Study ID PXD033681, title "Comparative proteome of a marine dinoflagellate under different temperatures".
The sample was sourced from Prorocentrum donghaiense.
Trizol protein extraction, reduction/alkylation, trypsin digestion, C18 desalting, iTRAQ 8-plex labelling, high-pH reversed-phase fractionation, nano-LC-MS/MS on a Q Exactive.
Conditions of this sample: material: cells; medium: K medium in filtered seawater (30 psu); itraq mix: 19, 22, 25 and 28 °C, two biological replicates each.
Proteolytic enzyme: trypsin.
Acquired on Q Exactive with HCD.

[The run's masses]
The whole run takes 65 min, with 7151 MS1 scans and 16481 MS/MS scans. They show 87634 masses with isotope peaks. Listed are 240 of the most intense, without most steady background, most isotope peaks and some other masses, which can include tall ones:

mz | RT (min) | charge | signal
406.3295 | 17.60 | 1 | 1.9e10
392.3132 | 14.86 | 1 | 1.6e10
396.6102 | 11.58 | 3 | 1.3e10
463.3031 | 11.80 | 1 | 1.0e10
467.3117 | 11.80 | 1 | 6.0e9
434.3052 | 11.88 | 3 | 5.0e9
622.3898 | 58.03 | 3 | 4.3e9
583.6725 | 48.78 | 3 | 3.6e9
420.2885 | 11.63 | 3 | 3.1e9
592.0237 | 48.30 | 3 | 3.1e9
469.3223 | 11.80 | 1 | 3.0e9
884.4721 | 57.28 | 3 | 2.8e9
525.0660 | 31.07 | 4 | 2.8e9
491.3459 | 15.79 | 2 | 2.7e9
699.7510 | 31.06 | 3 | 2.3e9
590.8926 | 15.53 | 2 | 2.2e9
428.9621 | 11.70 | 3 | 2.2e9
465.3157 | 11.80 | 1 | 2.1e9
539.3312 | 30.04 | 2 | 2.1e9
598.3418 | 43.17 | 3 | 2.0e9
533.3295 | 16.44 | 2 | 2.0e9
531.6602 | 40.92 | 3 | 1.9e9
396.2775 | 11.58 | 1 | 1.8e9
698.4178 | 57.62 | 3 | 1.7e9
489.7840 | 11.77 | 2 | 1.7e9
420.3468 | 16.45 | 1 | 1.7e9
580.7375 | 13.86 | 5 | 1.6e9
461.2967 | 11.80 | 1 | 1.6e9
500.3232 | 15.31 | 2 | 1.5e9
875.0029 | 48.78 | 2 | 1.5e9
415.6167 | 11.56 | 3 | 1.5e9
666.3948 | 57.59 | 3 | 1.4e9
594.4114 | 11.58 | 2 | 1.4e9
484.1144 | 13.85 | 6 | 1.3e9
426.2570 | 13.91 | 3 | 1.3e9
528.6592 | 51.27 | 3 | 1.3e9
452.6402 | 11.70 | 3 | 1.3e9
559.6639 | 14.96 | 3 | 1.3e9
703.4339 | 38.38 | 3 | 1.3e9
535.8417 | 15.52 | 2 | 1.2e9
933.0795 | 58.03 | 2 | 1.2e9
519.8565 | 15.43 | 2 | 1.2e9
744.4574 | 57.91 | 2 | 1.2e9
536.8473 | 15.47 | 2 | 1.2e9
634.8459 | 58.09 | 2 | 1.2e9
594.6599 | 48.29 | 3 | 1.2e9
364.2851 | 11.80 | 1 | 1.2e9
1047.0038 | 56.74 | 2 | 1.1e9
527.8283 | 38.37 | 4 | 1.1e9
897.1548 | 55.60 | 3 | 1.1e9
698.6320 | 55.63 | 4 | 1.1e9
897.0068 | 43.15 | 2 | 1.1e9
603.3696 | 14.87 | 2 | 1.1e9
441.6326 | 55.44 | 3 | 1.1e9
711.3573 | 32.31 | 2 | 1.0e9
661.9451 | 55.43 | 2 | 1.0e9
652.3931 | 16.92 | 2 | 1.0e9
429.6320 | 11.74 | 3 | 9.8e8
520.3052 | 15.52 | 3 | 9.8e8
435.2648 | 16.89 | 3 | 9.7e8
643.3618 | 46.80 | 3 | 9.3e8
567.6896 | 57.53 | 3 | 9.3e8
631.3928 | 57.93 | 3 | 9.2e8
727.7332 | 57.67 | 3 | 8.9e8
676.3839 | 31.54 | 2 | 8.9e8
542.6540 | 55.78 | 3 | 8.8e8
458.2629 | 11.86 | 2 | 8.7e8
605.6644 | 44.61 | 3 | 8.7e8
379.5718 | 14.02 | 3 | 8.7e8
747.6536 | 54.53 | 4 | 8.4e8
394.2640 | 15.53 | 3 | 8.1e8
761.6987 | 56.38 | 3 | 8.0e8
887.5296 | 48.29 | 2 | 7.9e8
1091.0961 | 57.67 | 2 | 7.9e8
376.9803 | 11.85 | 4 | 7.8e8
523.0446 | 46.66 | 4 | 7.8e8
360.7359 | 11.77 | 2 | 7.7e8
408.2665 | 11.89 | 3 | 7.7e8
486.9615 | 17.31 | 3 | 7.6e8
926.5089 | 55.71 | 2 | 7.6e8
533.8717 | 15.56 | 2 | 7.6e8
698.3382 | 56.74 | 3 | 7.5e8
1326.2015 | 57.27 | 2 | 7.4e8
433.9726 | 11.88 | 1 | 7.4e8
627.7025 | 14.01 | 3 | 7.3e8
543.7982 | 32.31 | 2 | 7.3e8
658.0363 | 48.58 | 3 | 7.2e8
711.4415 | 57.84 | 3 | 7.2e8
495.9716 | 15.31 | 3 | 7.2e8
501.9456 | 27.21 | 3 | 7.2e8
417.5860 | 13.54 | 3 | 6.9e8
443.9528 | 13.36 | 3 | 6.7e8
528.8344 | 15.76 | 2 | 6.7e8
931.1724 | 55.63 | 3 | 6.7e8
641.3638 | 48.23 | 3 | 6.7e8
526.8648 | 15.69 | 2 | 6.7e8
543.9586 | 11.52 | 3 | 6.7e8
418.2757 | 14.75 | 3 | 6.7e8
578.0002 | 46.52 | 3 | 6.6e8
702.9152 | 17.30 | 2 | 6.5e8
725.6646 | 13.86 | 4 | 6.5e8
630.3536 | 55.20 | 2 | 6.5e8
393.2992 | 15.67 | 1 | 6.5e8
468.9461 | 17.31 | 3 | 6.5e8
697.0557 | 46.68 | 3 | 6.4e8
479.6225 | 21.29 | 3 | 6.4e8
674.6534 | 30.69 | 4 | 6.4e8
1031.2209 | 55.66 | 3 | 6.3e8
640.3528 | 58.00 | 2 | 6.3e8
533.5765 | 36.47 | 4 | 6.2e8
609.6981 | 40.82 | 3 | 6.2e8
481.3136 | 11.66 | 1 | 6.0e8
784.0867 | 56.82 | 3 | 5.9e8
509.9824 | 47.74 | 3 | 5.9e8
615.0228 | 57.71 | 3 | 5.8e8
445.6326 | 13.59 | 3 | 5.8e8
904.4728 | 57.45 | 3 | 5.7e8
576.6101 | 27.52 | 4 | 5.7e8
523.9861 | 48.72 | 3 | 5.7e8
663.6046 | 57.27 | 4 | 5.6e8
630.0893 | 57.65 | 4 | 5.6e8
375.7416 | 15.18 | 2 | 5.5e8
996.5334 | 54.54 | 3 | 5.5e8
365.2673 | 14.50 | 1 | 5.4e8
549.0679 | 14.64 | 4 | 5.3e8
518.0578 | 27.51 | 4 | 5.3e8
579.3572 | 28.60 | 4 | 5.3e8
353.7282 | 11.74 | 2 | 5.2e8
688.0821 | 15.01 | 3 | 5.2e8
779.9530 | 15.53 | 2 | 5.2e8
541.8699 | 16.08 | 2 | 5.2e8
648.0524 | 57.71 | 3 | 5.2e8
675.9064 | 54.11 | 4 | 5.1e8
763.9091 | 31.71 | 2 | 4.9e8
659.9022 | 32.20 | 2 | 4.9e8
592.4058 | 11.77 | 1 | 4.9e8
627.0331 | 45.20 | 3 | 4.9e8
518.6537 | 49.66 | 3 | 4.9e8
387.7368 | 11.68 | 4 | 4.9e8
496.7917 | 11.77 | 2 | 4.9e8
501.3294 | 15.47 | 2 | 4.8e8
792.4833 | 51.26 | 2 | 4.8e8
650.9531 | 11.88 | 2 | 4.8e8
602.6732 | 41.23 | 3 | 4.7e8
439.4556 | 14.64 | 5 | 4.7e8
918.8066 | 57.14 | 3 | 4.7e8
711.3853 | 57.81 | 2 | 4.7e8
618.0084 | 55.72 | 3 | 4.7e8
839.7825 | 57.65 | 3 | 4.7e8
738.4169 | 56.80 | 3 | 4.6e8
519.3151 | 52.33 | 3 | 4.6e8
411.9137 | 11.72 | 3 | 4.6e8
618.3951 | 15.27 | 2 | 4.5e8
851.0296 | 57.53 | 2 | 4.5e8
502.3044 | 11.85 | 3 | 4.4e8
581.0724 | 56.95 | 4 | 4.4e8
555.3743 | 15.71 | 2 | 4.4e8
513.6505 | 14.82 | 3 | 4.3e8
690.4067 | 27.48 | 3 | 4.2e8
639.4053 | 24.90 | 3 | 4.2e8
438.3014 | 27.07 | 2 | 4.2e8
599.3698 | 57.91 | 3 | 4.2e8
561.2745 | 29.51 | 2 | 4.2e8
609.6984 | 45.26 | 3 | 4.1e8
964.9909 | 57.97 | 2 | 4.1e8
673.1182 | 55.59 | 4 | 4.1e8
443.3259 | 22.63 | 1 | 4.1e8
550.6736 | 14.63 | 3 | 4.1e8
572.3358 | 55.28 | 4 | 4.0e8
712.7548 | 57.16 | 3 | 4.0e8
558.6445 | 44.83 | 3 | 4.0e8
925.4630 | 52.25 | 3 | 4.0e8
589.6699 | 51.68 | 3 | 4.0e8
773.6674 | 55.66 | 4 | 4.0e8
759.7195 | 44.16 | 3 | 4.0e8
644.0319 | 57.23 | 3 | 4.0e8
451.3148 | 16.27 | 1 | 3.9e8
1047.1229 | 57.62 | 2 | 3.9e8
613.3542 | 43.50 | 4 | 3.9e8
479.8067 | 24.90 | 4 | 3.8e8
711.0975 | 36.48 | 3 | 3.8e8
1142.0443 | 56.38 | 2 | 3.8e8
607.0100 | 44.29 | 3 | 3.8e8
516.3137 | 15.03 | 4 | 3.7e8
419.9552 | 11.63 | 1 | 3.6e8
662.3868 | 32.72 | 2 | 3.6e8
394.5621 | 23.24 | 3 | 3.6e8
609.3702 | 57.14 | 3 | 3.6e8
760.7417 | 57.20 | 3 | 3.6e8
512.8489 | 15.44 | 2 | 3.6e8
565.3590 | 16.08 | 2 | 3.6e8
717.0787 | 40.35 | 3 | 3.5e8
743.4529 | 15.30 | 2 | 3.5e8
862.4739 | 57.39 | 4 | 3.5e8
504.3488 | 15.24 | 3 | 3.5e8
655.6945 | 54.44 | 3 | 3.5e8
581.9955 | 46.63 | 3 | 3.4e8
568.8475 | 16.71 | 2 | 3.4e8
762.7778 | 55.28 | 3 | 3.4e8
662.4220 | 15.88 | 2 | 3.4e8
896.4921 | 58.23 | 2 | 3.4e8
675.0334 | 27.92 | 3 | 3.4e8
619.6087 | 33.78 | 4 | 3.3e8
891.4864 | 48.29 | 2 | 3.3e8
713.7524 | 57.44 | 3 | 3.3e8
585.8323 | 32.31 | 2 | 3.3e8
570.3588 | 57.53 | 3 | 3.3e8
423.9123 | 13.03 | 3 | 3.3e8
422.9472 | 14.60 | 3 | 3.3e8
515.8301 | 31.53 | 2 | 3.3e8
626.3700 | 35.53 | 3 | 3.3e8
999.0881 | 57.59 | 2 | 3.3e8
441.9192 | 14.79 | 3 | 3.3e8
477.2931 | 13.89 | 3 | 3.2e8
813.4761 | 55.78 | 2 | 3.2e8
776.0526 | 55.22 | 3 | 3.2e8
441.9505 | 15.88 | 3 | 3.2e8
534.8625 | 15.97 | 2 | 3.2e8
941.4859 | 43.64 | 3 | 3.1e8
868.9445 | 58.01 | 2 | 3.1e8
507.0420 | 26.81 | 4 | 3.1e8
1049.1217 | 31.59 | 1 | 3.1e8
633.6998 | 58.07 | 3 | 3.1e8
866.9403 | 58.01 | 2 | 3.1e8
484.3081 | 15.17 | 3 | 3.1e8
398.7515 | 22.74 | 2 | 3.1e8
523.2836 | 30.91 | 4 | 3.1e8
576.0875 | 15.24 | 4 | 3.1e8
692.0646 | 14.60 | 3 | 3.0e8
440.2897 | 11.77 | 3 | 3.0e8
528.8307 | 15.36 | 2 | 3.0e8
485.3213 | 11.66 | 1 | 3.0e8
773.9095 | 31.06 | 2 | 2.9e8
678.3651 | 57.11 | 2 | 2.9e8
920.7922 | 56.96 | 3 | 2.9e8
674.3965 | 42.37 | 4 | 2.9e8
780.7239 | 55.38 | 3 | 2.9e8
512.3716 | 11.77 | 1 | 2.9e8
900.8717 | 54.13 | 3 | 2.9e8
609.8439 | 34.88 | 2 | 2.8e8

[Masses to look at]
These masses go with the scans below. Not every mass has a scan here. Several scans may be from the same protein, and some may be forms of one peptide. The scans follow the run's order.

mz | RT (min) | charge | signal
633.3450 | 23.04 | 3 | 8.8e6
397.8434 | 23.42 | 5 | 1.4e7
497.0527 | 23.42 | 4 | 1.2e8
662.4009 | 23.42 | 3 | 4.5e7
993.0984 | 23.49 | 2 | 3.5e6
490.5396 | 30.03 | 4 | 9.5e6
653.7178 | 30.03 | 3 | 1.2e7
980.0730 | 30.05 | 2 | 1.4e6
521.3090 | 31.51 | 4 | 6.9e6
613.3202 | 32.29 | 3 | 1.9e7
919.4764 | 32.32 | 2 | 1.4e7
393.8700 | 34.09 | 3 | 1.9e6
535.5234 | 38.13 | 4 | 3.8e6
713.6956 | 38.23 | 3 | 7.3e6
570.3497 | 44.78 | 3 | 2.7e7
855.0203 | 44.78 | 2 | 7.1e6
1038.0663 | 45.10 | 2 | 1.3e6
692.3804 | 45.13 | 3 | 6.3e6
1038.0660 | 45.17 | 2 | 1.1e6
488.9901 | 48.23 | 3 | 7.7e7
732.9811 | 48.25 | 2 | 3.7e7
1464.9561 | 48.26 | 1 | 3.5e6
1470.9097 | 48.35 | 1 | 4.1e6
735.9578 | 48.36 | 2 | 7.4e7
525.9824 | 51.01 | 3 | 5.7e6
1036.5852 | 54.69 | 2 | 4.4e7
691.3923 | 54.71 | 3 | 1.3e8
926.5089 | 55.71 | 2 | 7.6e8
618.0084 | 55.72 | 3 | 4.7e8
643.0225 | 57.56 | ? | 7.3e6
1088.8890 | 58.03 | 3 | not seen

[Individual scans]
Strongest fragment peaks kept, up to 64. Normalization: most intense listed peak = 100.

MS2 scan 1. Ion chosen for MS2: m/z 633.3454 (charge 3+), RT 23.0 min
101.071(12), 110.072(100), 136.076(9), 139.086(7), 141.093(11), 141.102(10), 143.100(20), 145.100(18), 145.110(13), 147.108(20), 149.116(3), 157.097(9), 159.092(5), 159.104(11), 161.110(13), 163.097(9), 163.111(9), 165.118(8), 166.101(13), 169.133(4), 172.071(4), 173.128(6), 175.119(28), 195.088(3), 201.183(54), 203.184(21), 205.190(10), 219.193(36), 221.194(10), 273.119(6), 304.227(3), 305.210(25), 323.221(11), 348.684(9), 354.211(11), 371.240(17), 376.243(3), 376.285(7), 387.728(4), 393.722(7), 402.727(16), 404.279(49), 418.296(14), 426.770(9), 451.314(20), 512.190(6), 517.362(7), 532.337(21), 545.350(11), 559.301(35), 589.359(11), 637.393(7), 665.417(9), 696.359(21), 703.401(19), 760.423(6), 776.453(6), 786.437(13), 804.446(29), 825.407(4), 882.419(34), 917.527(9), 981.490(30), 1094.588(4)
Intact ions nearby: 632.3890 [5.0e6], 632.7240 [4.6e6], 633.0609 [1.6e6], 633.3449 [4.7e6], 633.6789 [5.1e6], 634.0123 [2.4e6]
Candidate: [iTRAQ8plex]-VQGNTIVGEHGMPVR (prob. 99%)
Labelled peaks: 175.119 -> y1 | 371.240 -> y3 | 559.301 -> y5 | 696.359 -> y6 | 348.684 -> y6++ | 825.407 -> y7 | 882.419 -> y8 | 981.490 -> y9 | 1094.588 -> y10 | 404.279 -> b1 | 532.337 -> b2 | 589.359 -> b3 | 703.401 -> b4 | 804.446 -> b5 | 917.527 -> b6 | 354.211 -> y3-NH3 | 786.437 -> b5-H2O | 376.285 -> a1 | 776.453 -> a5 | 157.097 -> int VG | 172.071 -> int GN | 195.088 -> int HG | 273.119 -> int GNT | 101.071 -> immonium Q | 110.072 -> immonium H | 305.210 -> intact tag

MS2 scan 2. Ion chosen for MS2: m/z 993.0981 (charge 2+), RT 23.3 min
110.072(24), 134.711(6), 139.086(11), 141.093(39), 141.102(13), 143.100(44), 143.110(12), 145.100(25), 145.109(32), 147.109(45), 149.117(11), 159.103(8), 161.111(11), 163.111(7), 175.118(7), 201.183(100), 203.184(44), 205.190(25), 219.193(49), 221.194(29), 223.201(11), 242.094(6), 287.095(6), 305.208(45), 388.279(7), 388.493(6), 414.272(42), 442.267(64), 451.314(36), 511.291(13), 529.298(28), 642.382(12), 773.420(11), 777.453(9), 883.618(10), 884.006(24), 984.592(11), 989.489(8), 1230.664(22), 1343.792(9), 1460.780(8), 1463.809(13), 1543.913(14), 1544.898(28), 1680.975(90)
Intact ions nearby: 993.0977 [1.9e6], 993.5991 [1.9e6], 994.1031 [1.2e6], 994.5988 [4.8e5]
Candidate: [iTRAQ8plex]-HSIMSELK[iTRAQ8plex]K[iTRAQ8plex] (prob. 99%)
Labelled peaks: 451.314 -> y1 | 883.618 -> y2 | 1343.792 -> y6 | 1543.913 -> y8 | 442.267 -> b1 | 529.298 -> b2 | 642.382 -> b3 | 773.420 -> b4 | 989.489 -> b6 | 511.291 -> b2-H2O | 414.272 -> a1 | 110.072 -> immonium H | 305.208 -> intact tag

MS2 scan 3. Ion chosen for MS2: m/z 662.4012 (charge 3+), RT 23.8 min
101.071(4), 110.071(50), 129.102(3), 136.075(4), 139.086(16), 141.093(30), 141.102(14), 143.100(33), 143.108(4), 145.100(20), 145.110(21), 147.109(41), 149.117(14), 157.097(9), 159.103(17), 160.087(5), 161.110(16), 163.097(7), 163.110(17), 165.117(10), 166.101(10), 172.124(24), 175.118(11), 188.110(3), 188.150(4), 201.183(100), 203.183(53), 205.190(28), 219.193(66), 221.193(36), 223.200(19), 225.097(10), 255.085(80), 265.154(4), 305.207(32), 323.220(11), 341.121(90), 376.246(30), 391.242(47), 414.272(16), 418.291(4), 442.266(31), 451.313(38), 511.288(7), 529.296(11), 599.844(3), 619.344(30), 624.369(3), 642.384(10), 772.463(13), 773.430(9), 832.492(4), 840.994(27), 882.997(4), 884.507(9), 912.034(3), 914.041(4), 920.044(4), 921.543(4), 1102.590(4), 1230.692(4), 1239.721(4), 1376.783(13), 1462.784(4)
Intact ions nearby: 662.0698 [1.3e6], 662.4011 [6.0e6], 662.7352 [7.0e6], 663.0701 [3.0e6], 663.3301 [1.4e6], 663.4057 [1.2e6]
The same neutral mass as scan 2, in a different charge state. The peaks in common include scan 2's b1, b2, b3, b4 and y1.
Candidate: [iTRAQ8plex]-HSIMSELK[iTRAQ8plex]K[iTRAQ8plex] (prob. 99%)
Labelled peaks: 451.313 -> y1 | 772.463 -> y8++ | 442.266 -> b1 | 529.296 -> b2 | 265.154 -> b2++ | 642.384 -> b3 | 773.430 -> b4 | 1102.590 -> b7 | 511.288 -> b2-H2O | 624.369 -> b3-H2O | 414.272 -> a1 | 110.071 -> immonium H

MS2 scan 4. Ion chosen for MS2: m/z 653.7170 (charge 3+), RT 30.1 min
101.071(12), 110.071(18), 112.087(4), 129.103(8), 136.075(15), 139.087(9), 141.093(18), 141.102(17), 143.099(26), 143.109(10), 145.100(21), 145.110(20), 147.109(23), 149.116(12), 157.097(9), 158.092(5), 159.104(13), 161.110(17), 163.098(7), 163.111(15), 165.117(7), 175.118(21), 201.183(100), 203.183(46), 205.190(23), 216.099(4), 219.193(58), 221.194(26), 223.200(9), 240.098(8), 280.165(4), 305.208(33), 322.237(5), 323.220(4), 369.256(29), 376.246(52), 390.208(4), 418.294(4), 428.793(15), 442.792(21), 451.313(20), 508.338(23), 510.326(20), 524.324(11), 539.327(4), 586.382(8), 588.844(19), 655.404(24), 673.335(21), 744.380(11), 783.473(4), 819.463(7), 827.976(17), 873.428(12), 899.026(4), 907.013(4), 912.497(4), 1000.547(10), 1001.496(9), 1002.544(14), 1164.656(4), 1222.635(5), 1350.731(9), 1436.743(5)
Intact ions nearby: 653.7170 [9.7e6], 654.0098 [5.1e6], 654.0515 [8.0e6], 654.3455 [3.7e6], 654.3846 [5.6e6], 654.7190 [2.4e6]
Candidate: [iTRAQ8plex]-K[iTRAQ8plex]FYEQFGK[iTRAQ8plex] (prob. 99%)
Labelled peaks: 451.313 -> y1 | 508.338 -> y2 | 655.404 -> y3 | 912.497 -> y5 | 1222.635 -> y7 | 369.256 -> b1++ | 442.792 -> b2++ | 524.324 -> b3++ | 588.844 -> b4++ | 101.071 -> immonium Q | 136.075 -> immonium Y | 305.208 -> intact tag

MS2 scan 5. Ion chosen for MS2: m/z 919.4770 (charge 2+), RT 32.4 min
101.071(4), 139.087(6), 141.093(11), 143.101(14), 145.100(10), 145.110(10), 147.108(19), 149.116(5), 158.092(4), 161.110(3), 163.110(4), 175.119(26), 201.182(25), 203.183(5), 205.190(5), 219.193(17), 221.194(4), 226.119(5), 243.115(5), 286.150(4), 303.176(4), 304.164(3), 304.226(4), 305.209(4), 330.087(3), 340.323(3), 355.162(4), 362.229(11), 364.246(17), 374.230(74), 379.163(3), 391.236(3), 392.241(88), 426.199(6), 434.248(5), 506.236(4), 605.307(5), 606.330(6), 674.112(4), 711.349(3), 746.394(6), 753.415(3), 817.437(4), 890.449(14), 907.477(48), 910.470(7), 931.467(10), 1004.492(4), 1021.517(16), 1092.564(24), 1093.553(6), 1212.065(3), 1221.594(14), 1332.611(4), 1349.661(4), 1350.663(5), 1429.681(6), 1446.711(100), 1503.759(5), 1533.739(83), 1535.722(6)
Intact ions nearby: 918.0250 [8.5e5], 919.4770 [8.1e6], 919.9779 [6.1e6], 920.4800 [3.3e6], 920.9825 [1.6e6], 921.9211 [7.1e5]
Candidate: [iTRAQ8plex]-SPQEANPGFGFVQR (prob. 99%)
Labelled peaks: 175.119 -> y1 | 303.176 -> y2 | 606.330 -> y5 | 753.415 -> y6 | 907.477 -> y8 | 1021.517 -> y9 | 1092.564 -> y10 | 1221.594 -> y11 | 1349.661 -> y12 | 1446.711 -> y13 | 392.241 -> b1 | 746.394 -> b4 | 817.437 -> b5 | 931.467 -> b6 | 158.092 -> y1-NH3 | 286.150 -> y2-NH3 | 890.449 -> y8-NH3 | 1004.492 -> y9-NH3 | 1332.611 -> y12-NH3 | 1429.681 -> y13-NH3 | 364.246 -> a1 | 910.470 -> prec-H2O++ | 226.119 -> int PQ | 304.164 -> int GFV | 355.162 -> int PQE | 426.199 -> int PQEA | 506.236 -> int PGFGF | 605.307 -> int PGFGFV | 101.071 -> immonium Q | 1350.663 -> y12 13C

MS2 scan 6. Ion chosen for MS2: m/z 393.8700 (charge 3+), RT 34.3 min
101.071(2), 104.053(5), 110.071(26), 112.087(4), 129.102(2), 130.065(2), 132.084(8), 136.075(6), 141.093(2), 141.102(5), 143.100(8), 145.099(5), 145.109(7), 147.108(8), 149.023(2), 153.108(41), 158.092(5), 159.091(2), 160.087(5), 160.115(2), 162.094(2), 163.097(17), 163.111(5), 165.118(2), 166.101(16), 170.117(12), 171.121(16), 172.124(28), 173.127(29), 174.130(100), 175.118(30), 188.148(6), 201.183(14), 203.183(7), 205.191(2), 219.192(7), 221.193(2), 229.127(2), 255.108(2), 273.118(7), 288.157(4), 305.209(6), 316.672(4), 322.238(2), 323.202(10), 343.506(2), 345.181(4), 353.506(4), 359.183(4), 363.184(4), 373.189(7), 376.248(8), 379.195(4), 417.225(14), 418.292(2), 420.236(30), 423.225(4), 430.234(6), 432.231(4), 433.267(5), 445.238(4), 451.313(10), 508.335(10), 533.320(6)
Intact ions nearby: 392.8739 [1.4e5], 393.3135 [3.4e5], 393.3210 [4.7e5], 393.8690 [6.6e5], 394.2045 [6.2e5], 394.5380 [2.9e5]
Candidate: none found

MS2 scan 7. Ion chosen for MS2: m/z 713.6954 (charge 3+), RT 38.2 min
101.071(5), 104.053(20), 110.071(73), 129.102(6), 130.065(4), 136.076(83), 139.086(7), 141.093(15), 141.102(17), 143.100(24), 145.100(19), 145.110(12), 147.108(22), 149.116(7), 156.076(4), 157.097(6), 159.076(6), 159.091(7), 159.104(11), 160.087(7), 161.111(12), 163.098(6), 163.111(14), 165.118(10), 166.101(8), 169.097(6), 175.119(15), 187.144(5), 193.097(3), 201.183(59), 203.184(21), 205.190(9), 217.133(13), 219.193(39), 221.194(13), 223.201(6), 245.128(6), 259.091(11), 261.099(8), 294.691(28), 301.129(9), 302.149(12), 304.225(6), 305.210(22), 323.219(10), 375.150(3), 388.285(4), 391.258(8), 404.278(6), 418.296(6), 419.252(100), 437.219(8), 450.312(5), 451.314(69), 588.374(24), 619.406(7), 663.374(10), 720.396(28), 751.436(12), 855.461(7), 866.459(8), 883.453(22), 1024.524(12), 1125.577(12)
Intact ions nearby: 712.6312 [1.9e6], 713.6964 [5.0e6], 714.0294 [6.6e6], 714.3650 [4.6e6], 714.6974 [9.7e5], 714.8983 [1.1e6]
Candidate: [iTRAQ8plex]-NPFGYMSGTEYHK[iTRAQ8plex] (prob. 99%)
Labelled peaks: 451.314 -> y1 | 588.374 -> y2 | 294.691 -> y2++ | 751.436 -> y3 | 1125.577 -> y7 | 419.252 -> b1 | 663.374 -> b3 | 720.396 -> b4 | 883.453 -> b5 | 391.258 -> a1 | 855.461 -> a5 | 159.076 -> int GT | 217.133 -> int PF-CO | 245.128 -> int PF | 301.129 -> int YH | 302.149 -> int PFG | 375.150 -> int SGTE | 104.053 -> immonium M | 110.071 -> immonium H | 136.076 -> immonium Y | 305.210 -> intact tag

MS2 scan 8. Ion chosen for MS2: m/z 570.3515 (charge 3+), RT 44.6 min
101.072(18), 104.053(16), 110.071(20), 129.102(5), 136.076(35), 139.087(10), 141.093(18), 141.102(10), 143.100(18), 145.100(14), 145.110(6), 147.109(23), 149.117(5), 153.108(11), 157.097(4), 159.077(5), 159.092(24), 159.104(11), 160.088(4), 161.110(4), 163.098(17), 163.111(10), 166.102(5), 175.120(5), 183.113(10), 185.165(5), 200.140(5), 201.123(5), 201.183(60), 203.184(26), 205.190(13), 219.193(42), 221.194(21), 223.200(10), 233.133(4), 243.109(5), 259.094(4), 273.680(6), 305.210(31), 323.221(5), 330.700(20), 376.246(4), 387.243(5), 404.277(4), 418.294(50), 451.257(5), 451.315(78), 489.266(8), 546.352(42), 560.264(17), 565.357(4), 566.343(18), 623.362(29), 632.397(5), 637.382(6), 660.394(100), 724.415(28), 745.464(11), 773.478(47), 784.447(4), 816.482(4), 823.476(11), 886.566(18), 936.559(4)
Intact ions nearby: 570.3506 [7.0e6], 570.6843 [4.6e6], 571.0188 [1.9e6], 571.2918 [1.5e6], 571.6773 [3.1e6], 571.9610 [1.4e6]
Candidate: [iTRAQ8plex]-LQNILVTGDK[iTRAQ8plex] (prob. 99%)
Labelled peaks: 451.315 -> y1 | 566.343 -> y2 | 623.362 -> y3 | 724.415 -> y4 | 823.476 -> y5 | 936.559 -> y6 | 418.294 -> b1 | 546.352 -> b2 | 660.394 -> b3 | 773.478 -> b4 | 886.566 -> b5 | 632.397 -> a3 | 183.113 -> int VT-H2O | 201.123 -> int VT | 243.109 -> int QN | 101.072 -> immonium Q | 305.210 -> intact tag

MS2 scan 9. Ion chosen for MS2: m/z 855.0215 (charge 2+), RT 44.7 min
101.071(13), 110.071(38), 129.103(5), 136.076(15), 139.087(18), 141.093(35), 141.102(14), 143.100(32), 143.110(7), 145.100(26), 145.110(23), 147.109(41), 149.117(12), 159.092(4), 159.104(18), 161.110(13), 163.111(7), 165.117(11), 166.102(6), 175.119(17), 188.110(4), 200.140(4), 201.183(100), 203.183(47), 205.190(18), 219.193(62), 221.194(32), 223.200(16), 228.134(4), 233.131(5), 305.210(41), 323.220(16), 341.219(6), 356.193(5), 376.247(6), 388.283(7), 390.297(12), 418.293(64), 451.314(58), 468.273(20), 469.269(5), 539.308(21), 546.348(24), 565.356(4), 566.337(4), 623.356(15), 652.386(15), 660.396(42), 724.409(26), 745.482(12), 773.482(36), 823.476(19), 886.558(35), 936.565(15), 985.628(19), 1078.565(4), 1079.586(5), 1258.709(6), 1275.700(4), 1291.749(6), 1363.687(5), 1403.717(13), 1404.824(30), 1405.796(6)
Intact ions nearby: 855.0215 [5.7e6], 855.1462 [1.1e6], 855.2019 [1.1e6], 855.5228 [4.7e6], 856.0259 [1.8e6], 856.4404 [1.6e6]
Same neutral mass as scan 8, at another charge and at about the same time. Shared peaks include that scan's b4, b5, y1, y2, y3, y4, y5 and y6.
Candidate: [iTRAQ8plex]-LQNILVTGDK[iTRAQ8plex] (prob. 99%)
Labelled peaks: 451.314 -> y1 | 566.337 -> y2 | 623.356 -> y3 | 724.409 -> y4 | 823.476 -> y5 | 936.565 -> y6 | 1291.749 -> y9 | 418.293 -> b1 | 546.348 -> b2 | 660.396 -> b3 | 773.482 -> b4 | 886.558 -> b5 | 985.628 -> b6 | 1258.709 -> b9 | 390.297 -> a1 | 745.482 -> a4 | 101.071 -> immonium Q | 305.210 -> intact tag

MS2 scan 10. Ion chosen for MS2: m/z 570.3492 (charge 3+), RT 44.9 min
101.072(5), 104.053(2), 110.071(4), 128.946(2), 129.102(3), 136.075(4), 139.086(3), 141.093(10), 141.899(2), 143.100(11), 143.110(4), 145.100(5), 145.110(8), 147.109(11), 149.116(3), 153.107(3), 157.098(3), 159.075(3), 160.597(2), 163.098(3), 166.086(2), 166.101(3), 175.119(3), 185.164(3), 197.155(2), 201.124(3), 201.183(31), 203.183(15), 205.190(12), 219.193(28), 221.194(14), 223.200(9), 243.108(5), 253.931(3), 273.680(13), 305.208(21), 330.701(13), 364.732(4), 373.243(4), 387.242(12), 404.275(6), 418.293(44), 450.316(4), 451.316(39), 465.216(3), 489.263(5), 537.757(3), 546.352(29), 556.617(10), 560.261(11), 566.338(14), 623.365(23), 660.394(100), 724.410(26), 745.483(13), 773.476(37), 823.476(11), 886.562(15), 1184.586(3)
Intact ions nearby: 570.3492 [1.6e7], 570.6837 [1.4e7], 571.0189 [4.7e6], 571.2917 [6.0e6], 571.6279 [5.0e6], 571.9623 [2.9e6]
The same neutral mass as scan 9, in a different charge state and at about the same time. Shared peaks include that scan's b3, b4, b5, y1, y2, y3, y4 and y5.
Candidate: [iTRAQ8plex]-LQNILVTGDK[iTRAQ8plex] (prob. 99%)
Labelled peaks: 451.316 -> y1 | 566.338 -> y2 | 623.365 -> y3 | 724.410 -> y4 | 823.476 -> y5 | 418.293 -> b1 | 546.352 -> b2 | 660.394 -> b3 | 773.476 -> b4 | 886.562 -> b5 | 745.483 -> a4 | 159.075 -> int TG | 201.124 -> int VT | 243.108 -> int QN | 101.072 -> immonium Q

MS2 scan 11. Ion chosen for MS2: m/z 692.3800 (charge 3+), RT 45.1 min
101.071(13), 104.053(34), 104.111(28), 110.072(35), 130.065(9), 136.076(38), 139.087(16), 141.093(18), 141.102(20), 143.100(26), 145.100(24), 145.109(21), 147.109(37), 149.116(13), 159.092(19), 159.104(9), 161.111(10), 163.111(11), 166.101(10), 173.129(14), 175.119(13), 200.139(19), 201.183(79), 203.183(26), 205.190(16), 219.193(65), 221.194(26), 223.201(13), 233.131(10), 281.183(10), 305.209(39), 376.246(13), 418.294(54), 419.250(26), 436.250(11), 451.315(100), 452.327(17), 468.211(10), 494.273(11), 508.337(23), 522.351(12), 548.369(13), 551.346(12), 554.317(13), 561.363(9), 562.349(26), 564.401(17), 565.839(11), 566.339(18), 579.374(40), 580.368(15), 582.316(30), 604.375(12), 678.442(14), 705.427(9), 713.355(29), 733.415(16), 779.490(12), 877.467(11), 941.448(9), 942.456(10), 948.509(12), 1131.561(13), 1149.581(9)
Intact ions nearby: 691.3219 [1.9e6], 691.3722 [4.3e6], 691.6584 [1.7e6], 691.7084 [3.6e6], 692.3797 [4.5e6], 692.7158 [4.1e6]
Candidate: [iTRAQ8plex]-IWESGAGGSFTVQK[iTRAQ8plex] (prob. 99%)
Labelled peaks: 451.315 -> y1 | 579.374 -> y2 | 678.442 -> y3 | 779.490 -> y4 | 418.294 -> b1 | 604.375 -> b2 | 733.415 -> b3 | 877.467 -> b5 | 948.509 -> b6 | 1149.581 -> b9 | 561.363 -> y2-H2O | 562.349 -> y2-NH3 | 1131.561 -> b9-H2O | 705.427 -> a3 | 101.071 -> immonium Q | 159.092 -> immonium W | 305.209 -> intact tag

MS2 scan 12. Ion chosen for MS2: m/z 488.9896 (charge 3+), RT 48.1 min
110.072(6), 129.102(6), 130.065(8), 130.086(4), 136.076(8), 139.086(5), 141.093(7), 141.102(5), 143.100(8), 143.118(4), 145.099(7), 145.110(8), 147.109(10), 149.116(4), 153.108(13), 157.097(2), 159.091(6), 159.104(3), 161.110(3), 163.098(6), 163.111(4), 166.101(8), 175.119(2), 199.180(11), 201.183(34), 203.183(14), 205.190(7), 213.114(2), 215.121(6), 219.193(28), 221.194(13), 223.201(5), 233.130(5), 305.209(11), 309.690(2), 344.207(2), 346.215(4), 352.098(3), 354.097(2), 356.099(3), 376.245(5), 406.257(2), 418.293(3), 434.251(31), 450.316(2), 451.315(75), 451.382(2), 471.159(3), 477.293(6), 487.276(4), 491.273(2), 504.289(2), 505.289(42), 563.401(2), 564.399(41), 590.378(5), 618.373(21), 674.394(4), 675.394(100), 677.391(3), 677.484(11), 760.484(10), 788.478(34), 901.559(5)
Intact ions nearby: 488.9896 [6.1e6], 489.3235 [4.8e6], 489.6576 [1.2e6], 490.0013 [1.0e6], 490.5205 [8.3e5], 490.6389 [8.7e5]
Candidate: [iTRAQ8plex]-EALGIILK[iTRAQ8plex] (prob. 99%)
Labelled peaks: 451.315 -> y1 | 564.399 -> y2 | 677.484 -> y3 | 434.251 -> b1 | 505.289 -> b2 | 618.373 -> b3 | 675.394 -> b4 | 788.478 -> b5 | 901.559 -> b6 | 487.276 -> b2-H2O | 406.257 -> a1 | 477.293 -> a2 | 590.378 -> a3 | 760.484 -> a5 | 305.209 -> intact tag

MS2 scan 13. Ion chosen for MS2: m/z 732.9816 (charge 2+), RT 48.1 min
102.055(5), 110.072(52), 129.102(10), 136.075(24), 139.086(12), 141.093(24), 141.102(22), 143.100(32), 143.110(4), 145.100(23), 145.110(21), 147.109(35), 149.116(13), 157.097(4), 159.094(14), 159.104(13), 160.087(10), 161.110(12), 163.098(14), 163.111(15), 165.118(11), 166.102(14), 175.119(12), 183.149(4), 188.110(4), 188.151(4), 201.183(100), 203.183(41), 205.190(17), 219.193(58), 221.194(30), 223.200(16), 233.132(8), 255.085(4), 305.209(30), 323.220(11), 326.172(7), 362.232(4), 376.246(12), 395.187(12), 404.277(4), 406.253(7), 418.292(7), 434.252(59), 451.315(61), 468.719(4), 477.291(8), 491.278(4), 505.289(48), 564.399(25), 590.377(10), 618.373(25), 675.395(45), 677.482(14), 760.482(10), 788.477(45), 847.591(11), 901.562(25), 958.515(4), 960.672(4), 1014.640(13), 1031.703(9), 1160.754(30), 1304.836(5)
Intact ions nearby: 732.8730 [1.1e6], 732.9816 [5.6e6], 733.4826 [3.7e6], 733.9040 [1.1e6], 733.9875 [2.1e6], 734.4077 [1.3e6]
Same neutral mass as scan 12, at another charge and at about the same time. Shared peaks include that scan's b2, b3, b4, b5, b6, y1, y2 and y3.
Candidate: [iTRAQ8plex]-EALGIILK[iTRAQ8plex] (prob. 99%)
Labelled peaks: 451.315 -> y1 | 564.399 -> y2 | 677.482 -> y3 | 847.591 -> y5 | 960.672 -> y6 | 1031.703 -> y7 | 434.252 -> b1 | 505.289 -> b2 | 618.373 -> b3 | 675.395 -> b4 | 788.477 -> b5 | 901.562 -> b6 | 1014.640 -> b7 | 477.291 -> a2 | 590.377 -> a3 | 760.482 -> a5 | 102.055 -> immonium E | 305.209 -> intact tag

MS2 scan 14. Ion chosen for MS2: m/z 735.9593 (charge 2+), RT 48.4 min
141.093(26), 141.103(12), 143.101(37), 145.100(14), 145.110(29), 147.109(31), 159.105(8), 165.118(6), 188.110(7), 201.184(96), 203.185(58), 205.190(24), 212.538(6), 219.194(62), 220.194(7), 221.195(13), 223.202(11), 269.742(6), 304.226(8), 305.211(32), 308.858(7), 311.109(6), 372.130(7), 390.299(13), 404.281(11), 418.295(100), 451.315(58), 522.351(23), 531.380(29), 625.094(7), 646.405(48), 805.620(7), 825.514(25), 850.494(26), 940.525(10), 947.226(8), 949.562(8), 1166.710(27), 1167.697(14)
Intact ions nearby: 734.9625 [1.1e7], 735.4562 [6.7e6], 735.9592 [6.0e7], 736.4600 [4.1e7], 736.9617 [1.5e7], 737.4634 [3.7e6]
Candidate: [iTRAQ8plex]-LIDFGVAK[iTRAQ8plex] (prob. 95%)
Labelled peaks: 451.315 -> y1 | 522.351 -> y2 | 825.514 -> y5 | 940.525 -> y6 | 418.295 -> b1 | 531.380 -> b2 | 646.405 -> b3 | 850.494 -> b5 | 949.562 -> b6 | 390.299 -> a1 | 305.211 -> intact tag

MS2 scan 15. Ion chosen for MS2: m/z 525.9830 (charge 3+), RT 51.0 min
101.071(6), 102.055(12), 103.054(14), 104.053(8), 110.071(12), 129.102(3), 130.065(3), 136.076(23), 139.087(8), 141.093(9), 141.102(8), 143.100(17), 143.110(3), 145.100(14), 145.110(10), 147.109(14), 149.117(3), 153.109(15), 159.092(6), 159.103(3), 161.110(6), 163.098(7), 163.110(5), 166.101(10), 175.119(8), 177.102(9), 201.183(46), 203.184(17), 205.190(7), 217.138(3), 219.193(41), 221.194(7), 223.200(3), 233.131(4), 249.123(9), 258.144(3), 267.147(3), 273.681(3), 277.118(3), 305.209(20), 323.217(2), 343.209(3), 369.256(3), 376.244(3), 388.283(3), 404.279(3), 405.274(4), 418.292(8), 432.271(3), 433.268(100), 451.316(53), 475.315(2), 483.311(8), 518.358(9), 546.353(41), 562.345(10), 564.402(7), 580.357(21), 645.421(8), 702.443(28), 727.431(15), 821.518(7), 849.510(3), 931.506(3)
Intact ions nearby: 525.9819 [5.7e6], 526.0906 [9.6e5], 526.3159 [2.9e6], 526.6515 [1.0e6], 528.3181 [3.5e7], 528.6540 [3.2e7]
Candidate: [iTRAQ8plex]-QIVGFFEK[iTRAQ8plex] (prob. 99%)
Labelled peaks: 451.316 -> y1 | 580.357 -> y2 | 727.431 -> y3 | 931.506 -> y5 | 433.268 -> b1 | 546.353 -> b2 | 645.421 -> b3 | 702.443 -> b4 | 849.510 -> b5 | 562.345 -> y2-H2O | 405.274 -> a1 | 518.358 -> a2 | 821.518 -> a5 | 101.071 -> immonium Q | 102.055 -> immonium E | 305.209 -> intact tag

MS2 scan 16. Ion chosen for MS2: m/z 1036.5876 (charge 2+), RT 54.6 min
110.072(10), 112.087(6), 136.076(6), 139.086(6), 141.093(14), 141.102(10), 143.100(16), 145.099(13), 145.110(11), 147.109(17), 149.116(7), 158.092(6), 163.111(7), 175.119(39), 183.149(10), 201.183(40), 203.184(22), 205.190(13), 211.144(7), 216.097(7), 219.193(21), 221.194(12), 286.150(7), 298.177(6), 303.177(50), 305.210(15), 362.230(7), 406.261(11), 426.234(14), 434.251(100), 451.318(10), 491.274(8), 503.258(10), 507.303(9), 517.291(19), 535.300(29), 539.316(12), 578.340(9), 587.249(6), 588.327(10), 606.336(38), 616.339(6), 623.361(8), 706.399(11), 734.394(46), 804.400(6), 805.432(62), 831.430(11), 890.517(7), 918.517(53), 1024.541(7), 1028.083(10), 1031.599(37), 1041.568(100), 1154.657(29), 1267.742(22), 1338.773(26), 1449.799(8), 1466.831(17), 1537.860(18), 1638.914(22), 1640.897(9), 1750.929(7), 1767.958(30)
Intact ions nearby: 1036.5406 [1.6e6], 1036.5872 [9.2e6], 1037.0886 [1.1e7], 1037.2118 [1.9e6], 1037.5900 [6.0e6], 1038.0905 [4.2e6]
Candidate: [iTRAQ8plex]-ETAQALLPISQIAEQR (prob. 99%)
Labelled peaks: 175.119 -> y1 | 303.177 -> y2 | 503.258 -> y4 | 616.339 -> y5 | 831.430 -> y7 | 1041.568 -> y9 | 1154.657 -> y10 | 1267.742 -> y11 | 1338.773 -> y12 | 1466.831 -> y13 | 1537.860 -> y14 | 1638.914 -> y15 | 434.251 -> b1 | 535.300 -> b2 | 606.336 -> b3 | 734.394 -> b4 | 805.432 -> b5 | 918.517 -> b6 | 1031.599 -> b7 | 158.092 -> y1-NH3 | 286.150 -> y2-NH3 | 1024.541 -> y9-NH3 | 1449.799 -> y13-NH3 | 517.291 -> b2-H2O | 588.327 -> b3-H2O | 406.261 -> a1 | 507.303 -> a2 | 578.340 -> a3 | 706.399 -> a4 | 890.517 -> a6 | 1028.083 -> prec-NH3++ | 183.149 -> int LP-CO | 211.144 -> int LP | 216.097 -> int SQ | 298.177 -> int PIS | 426.234 -> int PISQ | 539.316 -> int PISQI | 112.087 -> immonium R-NH3 | 305.210 -> intact tag

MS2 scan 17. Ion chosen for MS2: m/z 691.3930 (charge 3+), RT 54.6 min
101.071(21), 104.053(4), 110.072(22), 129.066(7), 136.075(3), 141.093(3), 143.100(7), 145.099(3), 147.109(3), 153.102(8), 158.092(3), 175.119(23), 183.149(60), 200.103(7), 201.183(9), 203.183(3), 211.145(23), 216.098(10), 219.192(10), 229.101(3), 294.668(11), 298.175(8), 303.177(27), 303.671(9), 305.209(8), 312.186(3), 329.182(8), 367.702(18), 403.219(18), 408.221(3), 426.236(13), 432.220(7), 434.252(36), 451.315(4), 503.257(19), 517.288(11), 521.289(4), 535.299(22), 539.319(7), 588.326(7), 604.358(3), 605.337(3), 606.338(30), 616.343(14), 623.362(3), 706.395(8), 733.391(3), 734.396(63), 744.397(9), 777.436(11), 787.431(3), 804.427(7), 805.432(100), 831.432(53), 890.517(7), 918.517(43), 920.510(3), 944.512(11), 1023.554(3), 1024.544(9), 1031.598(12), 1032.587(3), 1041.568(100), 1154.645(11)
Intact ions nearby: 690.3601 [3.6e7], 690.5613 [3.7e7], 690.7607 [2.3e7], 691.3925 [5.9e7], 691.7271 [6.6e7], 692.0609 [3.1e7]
Same neutral mass as scan 16, in a different charge state and at about the same time. Recurring here: scan 16's b7, y1, y2, y4, y5, y7, y9 and y10.
Candidate: [iTRAQ8plex]-ETAQALLPISQIAEQR (prob. 99%)
Labelled peaks: 175.119 -> y1 | 303.177 -> y2 | 432.220 -> y3 | 503.257 -> y4 | 616.343 -> y5 | 744.397 -> y6 | 831.432 -> y7 | 944.512 -> y8 | 1041.568 -> y9 | 521.289 -> y9++ | 1154.645 -> y10 | 434.252 -> b1 | 535.299 -> b2 | 606.338 -> b3 | 734.396 -> b4 | 805.432 -> b5 | 918.517 -> b6 | 1031.598 -> b7 | 158.092 -> y1-NH3 | 1023.554 -> y9-H2O | 1024.544 -> y9-NH3 | 517.288 -> b2-H2O | 588.326 -> b3-H2O | 787.431 -> b5-H2O | 777.436 -> a5 | 890.517 -> a6 | 183.149 -> int LP-CO | 200.103 -> int AQ | 211.145 -> int LP | 216.098 -> int SQ | 298.175 -> int PIS | 329.182 -> int ISQ | 426.236 -> int PISQ | 539.319 -> int PISQI | 101.071 -> immonium Q | 305.209 -> intact tag

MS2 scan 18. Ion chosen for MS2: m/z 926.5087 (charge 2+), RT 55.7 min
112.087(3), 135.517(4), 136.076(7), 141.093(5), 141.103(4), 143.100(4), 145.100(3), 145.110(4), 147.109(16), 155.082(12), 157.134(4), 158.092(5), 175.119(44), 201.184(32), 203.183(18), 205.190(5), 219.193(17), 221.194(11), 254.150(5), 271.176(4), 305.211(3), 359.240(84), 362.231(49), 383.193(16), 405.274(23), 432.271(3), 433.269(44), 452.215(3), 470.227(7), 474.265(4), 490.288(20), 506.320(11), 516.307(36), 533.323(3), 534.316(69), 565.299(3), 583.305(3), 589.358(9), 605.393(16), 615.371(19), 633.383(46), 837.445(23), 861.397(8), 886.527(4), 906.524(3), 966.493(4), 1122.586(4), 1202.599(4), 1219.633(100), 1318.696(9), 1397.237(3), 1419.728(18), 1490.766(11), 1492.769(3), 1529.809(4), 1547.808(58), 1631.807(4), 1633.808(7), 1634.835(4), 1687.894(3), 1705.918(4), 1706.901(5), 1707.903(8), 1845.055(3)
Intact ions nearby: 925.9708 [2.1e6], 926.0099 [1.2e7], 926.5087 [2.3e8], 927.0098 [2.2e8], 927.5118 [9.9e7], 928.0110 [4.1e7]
Candidate: [iTRAQ8plex]-GATVPGVESLYDAIR (prob. 99%)
Labelled peaks: 175.119 -> y1 | 359.240 -> y3 | 474.265 -> y4 | 837.445 -> y7 | 966.493 -> y8 | 1122.586 -> y10 | 1219.633 -> y11 | 1318.696 -> y12 | 1419.728 -> y13 | 1490.766 -> y14 | 362.231 -> b1 | 433.269 -> b2 | 534.316 -> b3 | 633.383 -> b4 | 886.527 -> b7 | 158.092 -> y1-NH3 | 271.176 -> y2-NH3 | 1202.599 -> y11-NH3 | 516.307 -> b3-H2O | 615.371 -> b4-H2O | 405.274 -> a2 | 506.320 -> a3 | 605.393 -> a4 | 155.082 -> int PG | 254.150 -> int VPG | 383.193 -> int PGVE | 583.305 -> int PGVESL | 112.087 -> immonium R-NH3 | 136.076 -> immonium Y | 305.211 -> intact tag

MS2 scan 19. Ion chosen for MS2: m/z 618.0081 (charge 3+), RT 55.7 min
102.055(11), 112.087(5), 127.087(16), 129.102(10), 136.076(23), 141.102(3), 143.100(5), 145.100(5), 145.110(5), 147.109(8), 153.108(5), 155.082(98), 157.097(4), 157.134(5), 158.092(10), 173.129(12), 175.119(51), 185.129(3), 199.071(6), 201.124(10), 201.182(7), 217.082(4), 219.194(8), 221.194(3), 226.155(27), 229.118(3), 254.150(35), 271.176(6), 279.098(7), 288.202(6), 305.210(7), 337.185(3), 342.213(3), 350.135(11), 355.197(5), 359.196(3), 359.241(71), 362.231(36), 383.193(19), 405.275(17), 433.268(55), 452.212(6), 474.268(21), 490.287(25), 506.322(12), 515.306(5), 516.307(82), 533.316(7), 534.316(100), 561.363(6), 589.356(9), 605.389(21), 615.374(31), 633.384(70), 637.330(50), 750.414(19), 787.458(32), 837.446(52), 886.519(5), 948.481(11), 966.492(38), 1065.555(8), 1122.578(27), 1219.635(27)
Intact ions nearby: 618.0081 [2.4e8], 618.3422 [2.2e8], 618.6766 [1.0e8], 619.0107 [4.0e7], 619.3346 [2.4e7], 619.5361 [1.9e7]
The same neutral mass as scan 18, in a different charge state and at about the same time. Shared peaks include scan 18's b7, y1, y3, y4, y7, y8, y10 and y11.
Candidate: [iTRAQ8plex]-GATVPGVESLYDAIR (prob. 99%)
Labelled peaks: 175.119 -> y1 | 288.202 -> y2 | 359.241 -> y3 | 474.268 -> y4 | 637.330 -> y5 | 750.414 -> y6 | 837.446 -> y7 | 966.492 -> y8 | 1065.555 -> y9 | 1122.578 -> y10 | 1219.635 -> y11 | 362.231 -> b1 | 433.268 -> b2 | 534.316 -> b3 | 633.384 -> b4 | 787.458 -> b6 | 886.519 -> b7 | 158.092 -> y1-NH3 | 271.176 -> y2-NH3 | 342.213 -> y3-NH3 | 948.481 -> y8-H2O | 516.307 -> b3-H2O | 615.374 -> b4-H2O | 405.275 -> a2 | 506.322 -> a3 | 605.389 -> a4 | 127.087 -> int PG-CO | 129.102 -> int GV-CO | 155.082 -> int PG | 157.097 -> int GV | 157.134 -> int AI-CO | 173.129 -> int TV-CO | 185.129 -> int AI | 199.071 -> int ES-H2O | 201.124 -> int TV | 217.082 -> int ES | 229.118 -> int VE | 254.150 -> int VPG | 279.098 -> int YD | 350.135 -> int YDA | 355.197 -> int TVPG | 383.193 -> int PGVE | 102.055 -> immonium E | 112.087 -> immonium R-NH3 | 136.076 -> immonium Y | 305.210 -> intact tag

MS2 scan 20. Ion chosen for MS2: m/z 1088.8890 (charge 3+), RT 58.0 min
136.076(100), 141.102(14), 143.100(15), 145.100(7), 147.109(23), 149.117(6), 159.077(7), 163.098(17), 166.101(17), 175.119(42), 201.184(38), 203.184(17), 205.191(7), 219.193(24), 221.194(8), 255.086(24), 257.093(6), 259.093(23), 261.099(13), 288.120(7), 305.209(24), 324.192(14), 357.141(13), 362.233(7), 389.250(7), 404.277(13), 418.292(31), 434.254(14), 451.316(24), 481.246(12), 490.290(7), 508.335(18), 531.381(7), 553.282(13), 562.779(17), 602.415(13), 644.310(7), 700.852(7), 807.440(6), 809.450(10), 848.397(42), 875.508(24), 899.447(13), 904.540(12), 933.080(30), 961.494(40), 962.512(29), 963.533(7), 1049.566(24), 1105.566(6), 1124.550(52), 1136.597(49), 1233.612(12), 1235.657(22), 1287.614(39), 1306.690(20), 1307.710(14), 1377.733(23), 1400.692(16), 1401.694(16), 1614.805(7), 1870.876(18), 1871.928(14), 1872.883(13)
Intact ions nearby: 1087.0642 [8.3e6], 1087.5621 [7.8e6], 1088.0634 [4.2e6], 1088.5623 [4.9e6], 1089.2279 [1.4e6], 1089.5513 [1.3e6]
Candidate: [iTRAQ8plex]-EGQNDIYYITGESIAAVSSSPFLETLR (prob. 99%)
Labelled peaks: 175.119 -> y1 | 389.250 -> y3 | 875.508 -> y7 | 962.512 -> y8 | 1049.566 -> y9 | 1136.597 -> y10 | 1235.657 -> y11 | 1306.690 -> y12 | 1377.733 -> y13 | 434.254 -> b1 | 848.397 -> b5 | 961.494 -> b6 | 1124.550 -> b7 | 1287.614 -> b8 | 1400.692 -> b9 | 1870.876 -> b14-NH3 | 159.077 -> int TG | 288.120 -> int TGE | 136.076 -> immonium Y | 1401.694 -> b9 13C

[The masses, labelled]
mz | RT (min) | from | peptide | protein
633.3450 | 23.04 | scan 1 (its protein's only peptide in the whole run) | [iTRAQ8plex]-VQGNTIVGEHGMPVR | Glycoside hydrolase family 5 domain-containing protein (A0ABN9VL71) (rests on one peptide)
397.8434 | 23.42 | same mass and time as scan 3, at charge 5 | [iTRAQ8plex]-HSIMSELK[iTRAQ8plex]K[iTRAQ8plex] | Histidine kinase/HSP90-like ATPase domain-containing protein (A0ABN9QPX7)
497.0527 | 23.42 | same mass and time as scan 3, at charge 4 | [iTRAQ8plex]-HSIMSELK[iTRAQ8plex]K[iTRAQ8plex] | Histidine kinase/HSP90-like ATPase domain-containing protein (A0ABN9QPX7)
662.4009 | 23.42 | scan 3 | [iTRAQ8plex]-HSIMSELK[iTRAQ8plex]K[iTRAQ8plex] | Histidine kinase/HSP90-like ATPase domain-containing protein (A0ABN9QPX7)
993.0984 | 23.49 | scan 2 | [iTRAQ8plex]-HSIMSELK[iTRAQ8plex]K[iTRAQ8plex] | Histidine kinase/HSP90-like ATPase domain-containing protein (A0ABN9QPX7)
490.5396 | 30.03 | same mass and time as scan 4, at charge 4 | [iTRAQ8plex]-K[iTRAQ8plex]FYEQFGK[iTRAQ8plex] | Histidine kinase/HSP90-like ATPase domain-containing protein (A0ABN9QPX7)
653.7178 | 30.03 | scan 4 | [iTRAQ8plex]-K[iTRAQ8plex]FYEQFGK[iTRAQ8plex] | Histidine kinase/HSP90-like ATPase domain-containing protein (A0ABN9QPX7)
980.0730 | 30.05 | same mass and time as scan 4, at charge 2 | [iTRAQ8plex]-K[iTRAQ8plex]FYEQFGK[iTRAQ8plex] | Histidine kinase/HSP90-like ATPase domain-containing protein (A0ABN9QPX7)
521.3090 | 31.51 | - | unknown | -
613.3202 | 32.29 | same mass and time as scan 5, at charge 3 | [iTRAQ8plex]-SPQEANPGFGFVQR | Protein kinase domain-containing protein (A0ABN9VHE1)
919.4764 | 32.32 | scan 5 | [iTRAQ8plex]-SPQEANPGFGFVQR | Protein kinase domain-containing protein (A0ABN9VHE1)
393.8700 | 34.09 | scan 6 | unknown | -
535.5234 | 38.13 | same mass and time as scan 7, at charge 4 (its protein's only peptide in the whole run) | [iTRAQ8plex]-NPFGYMSGTEYHK[iTRAQ8plex] | GOST seven transmembrane domain-containing protein (A0ABN9SEC4) (rests on one peptide)
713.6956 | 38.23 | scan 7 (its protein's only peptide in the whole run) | [iTRAQ8plex]-NPFGYMSGTEYHK[iTRAQ8plex] | GOST seven transmembrane domain-containing protein (A0ABN9SEC4) (rests on one peptide)
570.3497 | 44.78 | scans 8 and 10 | [iTRAQ8plex]-LQNILVTGDK[iTRAQ8plex] | Protein kinase domain-containing protein (A0ABN9VHE1)
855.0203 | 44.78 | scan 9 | [iTRAQ8plex]-LQNILVTGDK[iTRAQ8plex] | Protein kinase domain-containing protein (A0ABN9VHE1)
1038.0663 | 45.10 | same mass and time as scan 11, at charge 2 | [iTRAQ8plex]-IWESGAGGSFTVQK[iTRAQ8plex] | Histidine kinase/HSP90-like ATPase domain-containing protein (A0ABN9QPX7)
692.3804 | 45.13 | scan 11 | [iTRAQ8plex]-IWESGAGGSFTVQK[iTRAQ8plex] | Histidine kinase/HSP90-like ATPase domain-containing protein (A0ABN9QPX7)
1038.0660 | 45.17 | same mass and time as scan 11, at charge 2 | [iTRAQ8plex]-IWESGAGGSFTVQK[iTRAQ8plex] | Histidine kinase/HSP90-like ATPase domain-containing protein (A0ABN9QPX7)
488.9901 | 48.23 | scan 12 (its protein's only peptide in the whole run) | [iTRAQ8plex]-EALGIILK[iTRAQ8plex] | Calmodulin (A0ABN9S3Y5) (rests on one peptide)
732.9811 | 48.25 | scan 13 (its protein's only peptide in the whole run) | [iTRAQ8plex]-EALGIILK[iTRAQ8plex] | Calmodulin (A0ABN9S3Y5) (rests on one peptide)
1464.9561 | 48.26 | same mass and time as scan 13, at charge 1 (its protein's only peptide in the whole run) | [iTRAQ8plex]-EALGIILK[iTRAQ8plex] | Calmodulin (A0ABN9S3Y5) (rests on one peptide)
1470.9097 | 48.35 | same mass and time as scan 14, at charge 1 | [iTRAQ8plex]-LIDFGVAK[iTRAQ8plex] | Protein kinase domain-containing protein (A0ABN9VHE1)
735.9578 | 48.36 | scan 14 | [iTRAQ8plex]-LIDFGVAK[iTRAQ8plex] | Protein kinase domain-containing protein (A0ABN9VHE1)
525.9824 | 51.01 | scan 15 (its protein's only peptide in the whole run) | [iTRAQ8plex]-QIVGFFEK[iTRAQ8plex] | Phosphoglycerate dehydrogenase (A0ABN9TVY6) (rests on one peptide)
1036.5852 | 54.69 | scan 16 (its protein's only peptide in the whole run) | [iTRAQ8plex]-ETAQALLPISQIAEQR | S1 motif domain-containing protein (A0ABN9X8L8) (rests on one peptide)
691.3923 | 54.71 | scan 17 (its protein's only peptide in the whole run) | [iTRAQ8plex]-ETAQALLPISQIAEQR | S1 motif domain-containing protein (A0ABN9X8L8) (rests on one peptide)
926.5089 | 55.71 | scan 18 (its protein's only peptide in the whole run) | [iTRAQ8plex]-GATVPGVESLYDAIR | isocitrate lyase (A0ABN9U5Q3) (rests on one peptide)
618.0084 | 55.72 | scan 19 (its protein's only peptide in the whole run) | [iTRAQ8plex]-GATVPGVESLYDAIR | isocitrate lyase (A0ABN9U5Q3) (rests on one peptide)
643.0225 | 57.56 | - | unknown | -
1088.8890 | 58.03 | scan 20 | [iTRAQ8plex]-EGQNDIYYITGESIAAVSSSPFLETLR | Histidine kinase/HSP90-like ATPase domain-containing protein (A0ABN9QPX7)

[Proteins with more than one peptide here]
- Scans 2, 3, 4, 11 and 20: 4 peptides of Histidine kinase/HSP90-like ATPase domain-containing protein (PCOR1329_LOCUS13902, A0ABN9QPX7, Prorocentrum cordatum). These scans cover residues 146-159, 415-422, 465-491 and 618-626 of its 709 residues.
- Scans 5, 8, 9, 10 and 14: 3 peptides of Protein kinase domain-containing protein (PCOR1329_LOCUS57454, A0ABN9VHE1, Prorocentrum cordatum). These scans cover residues 249-258, 267-274 and 318-331 of its 578 residues.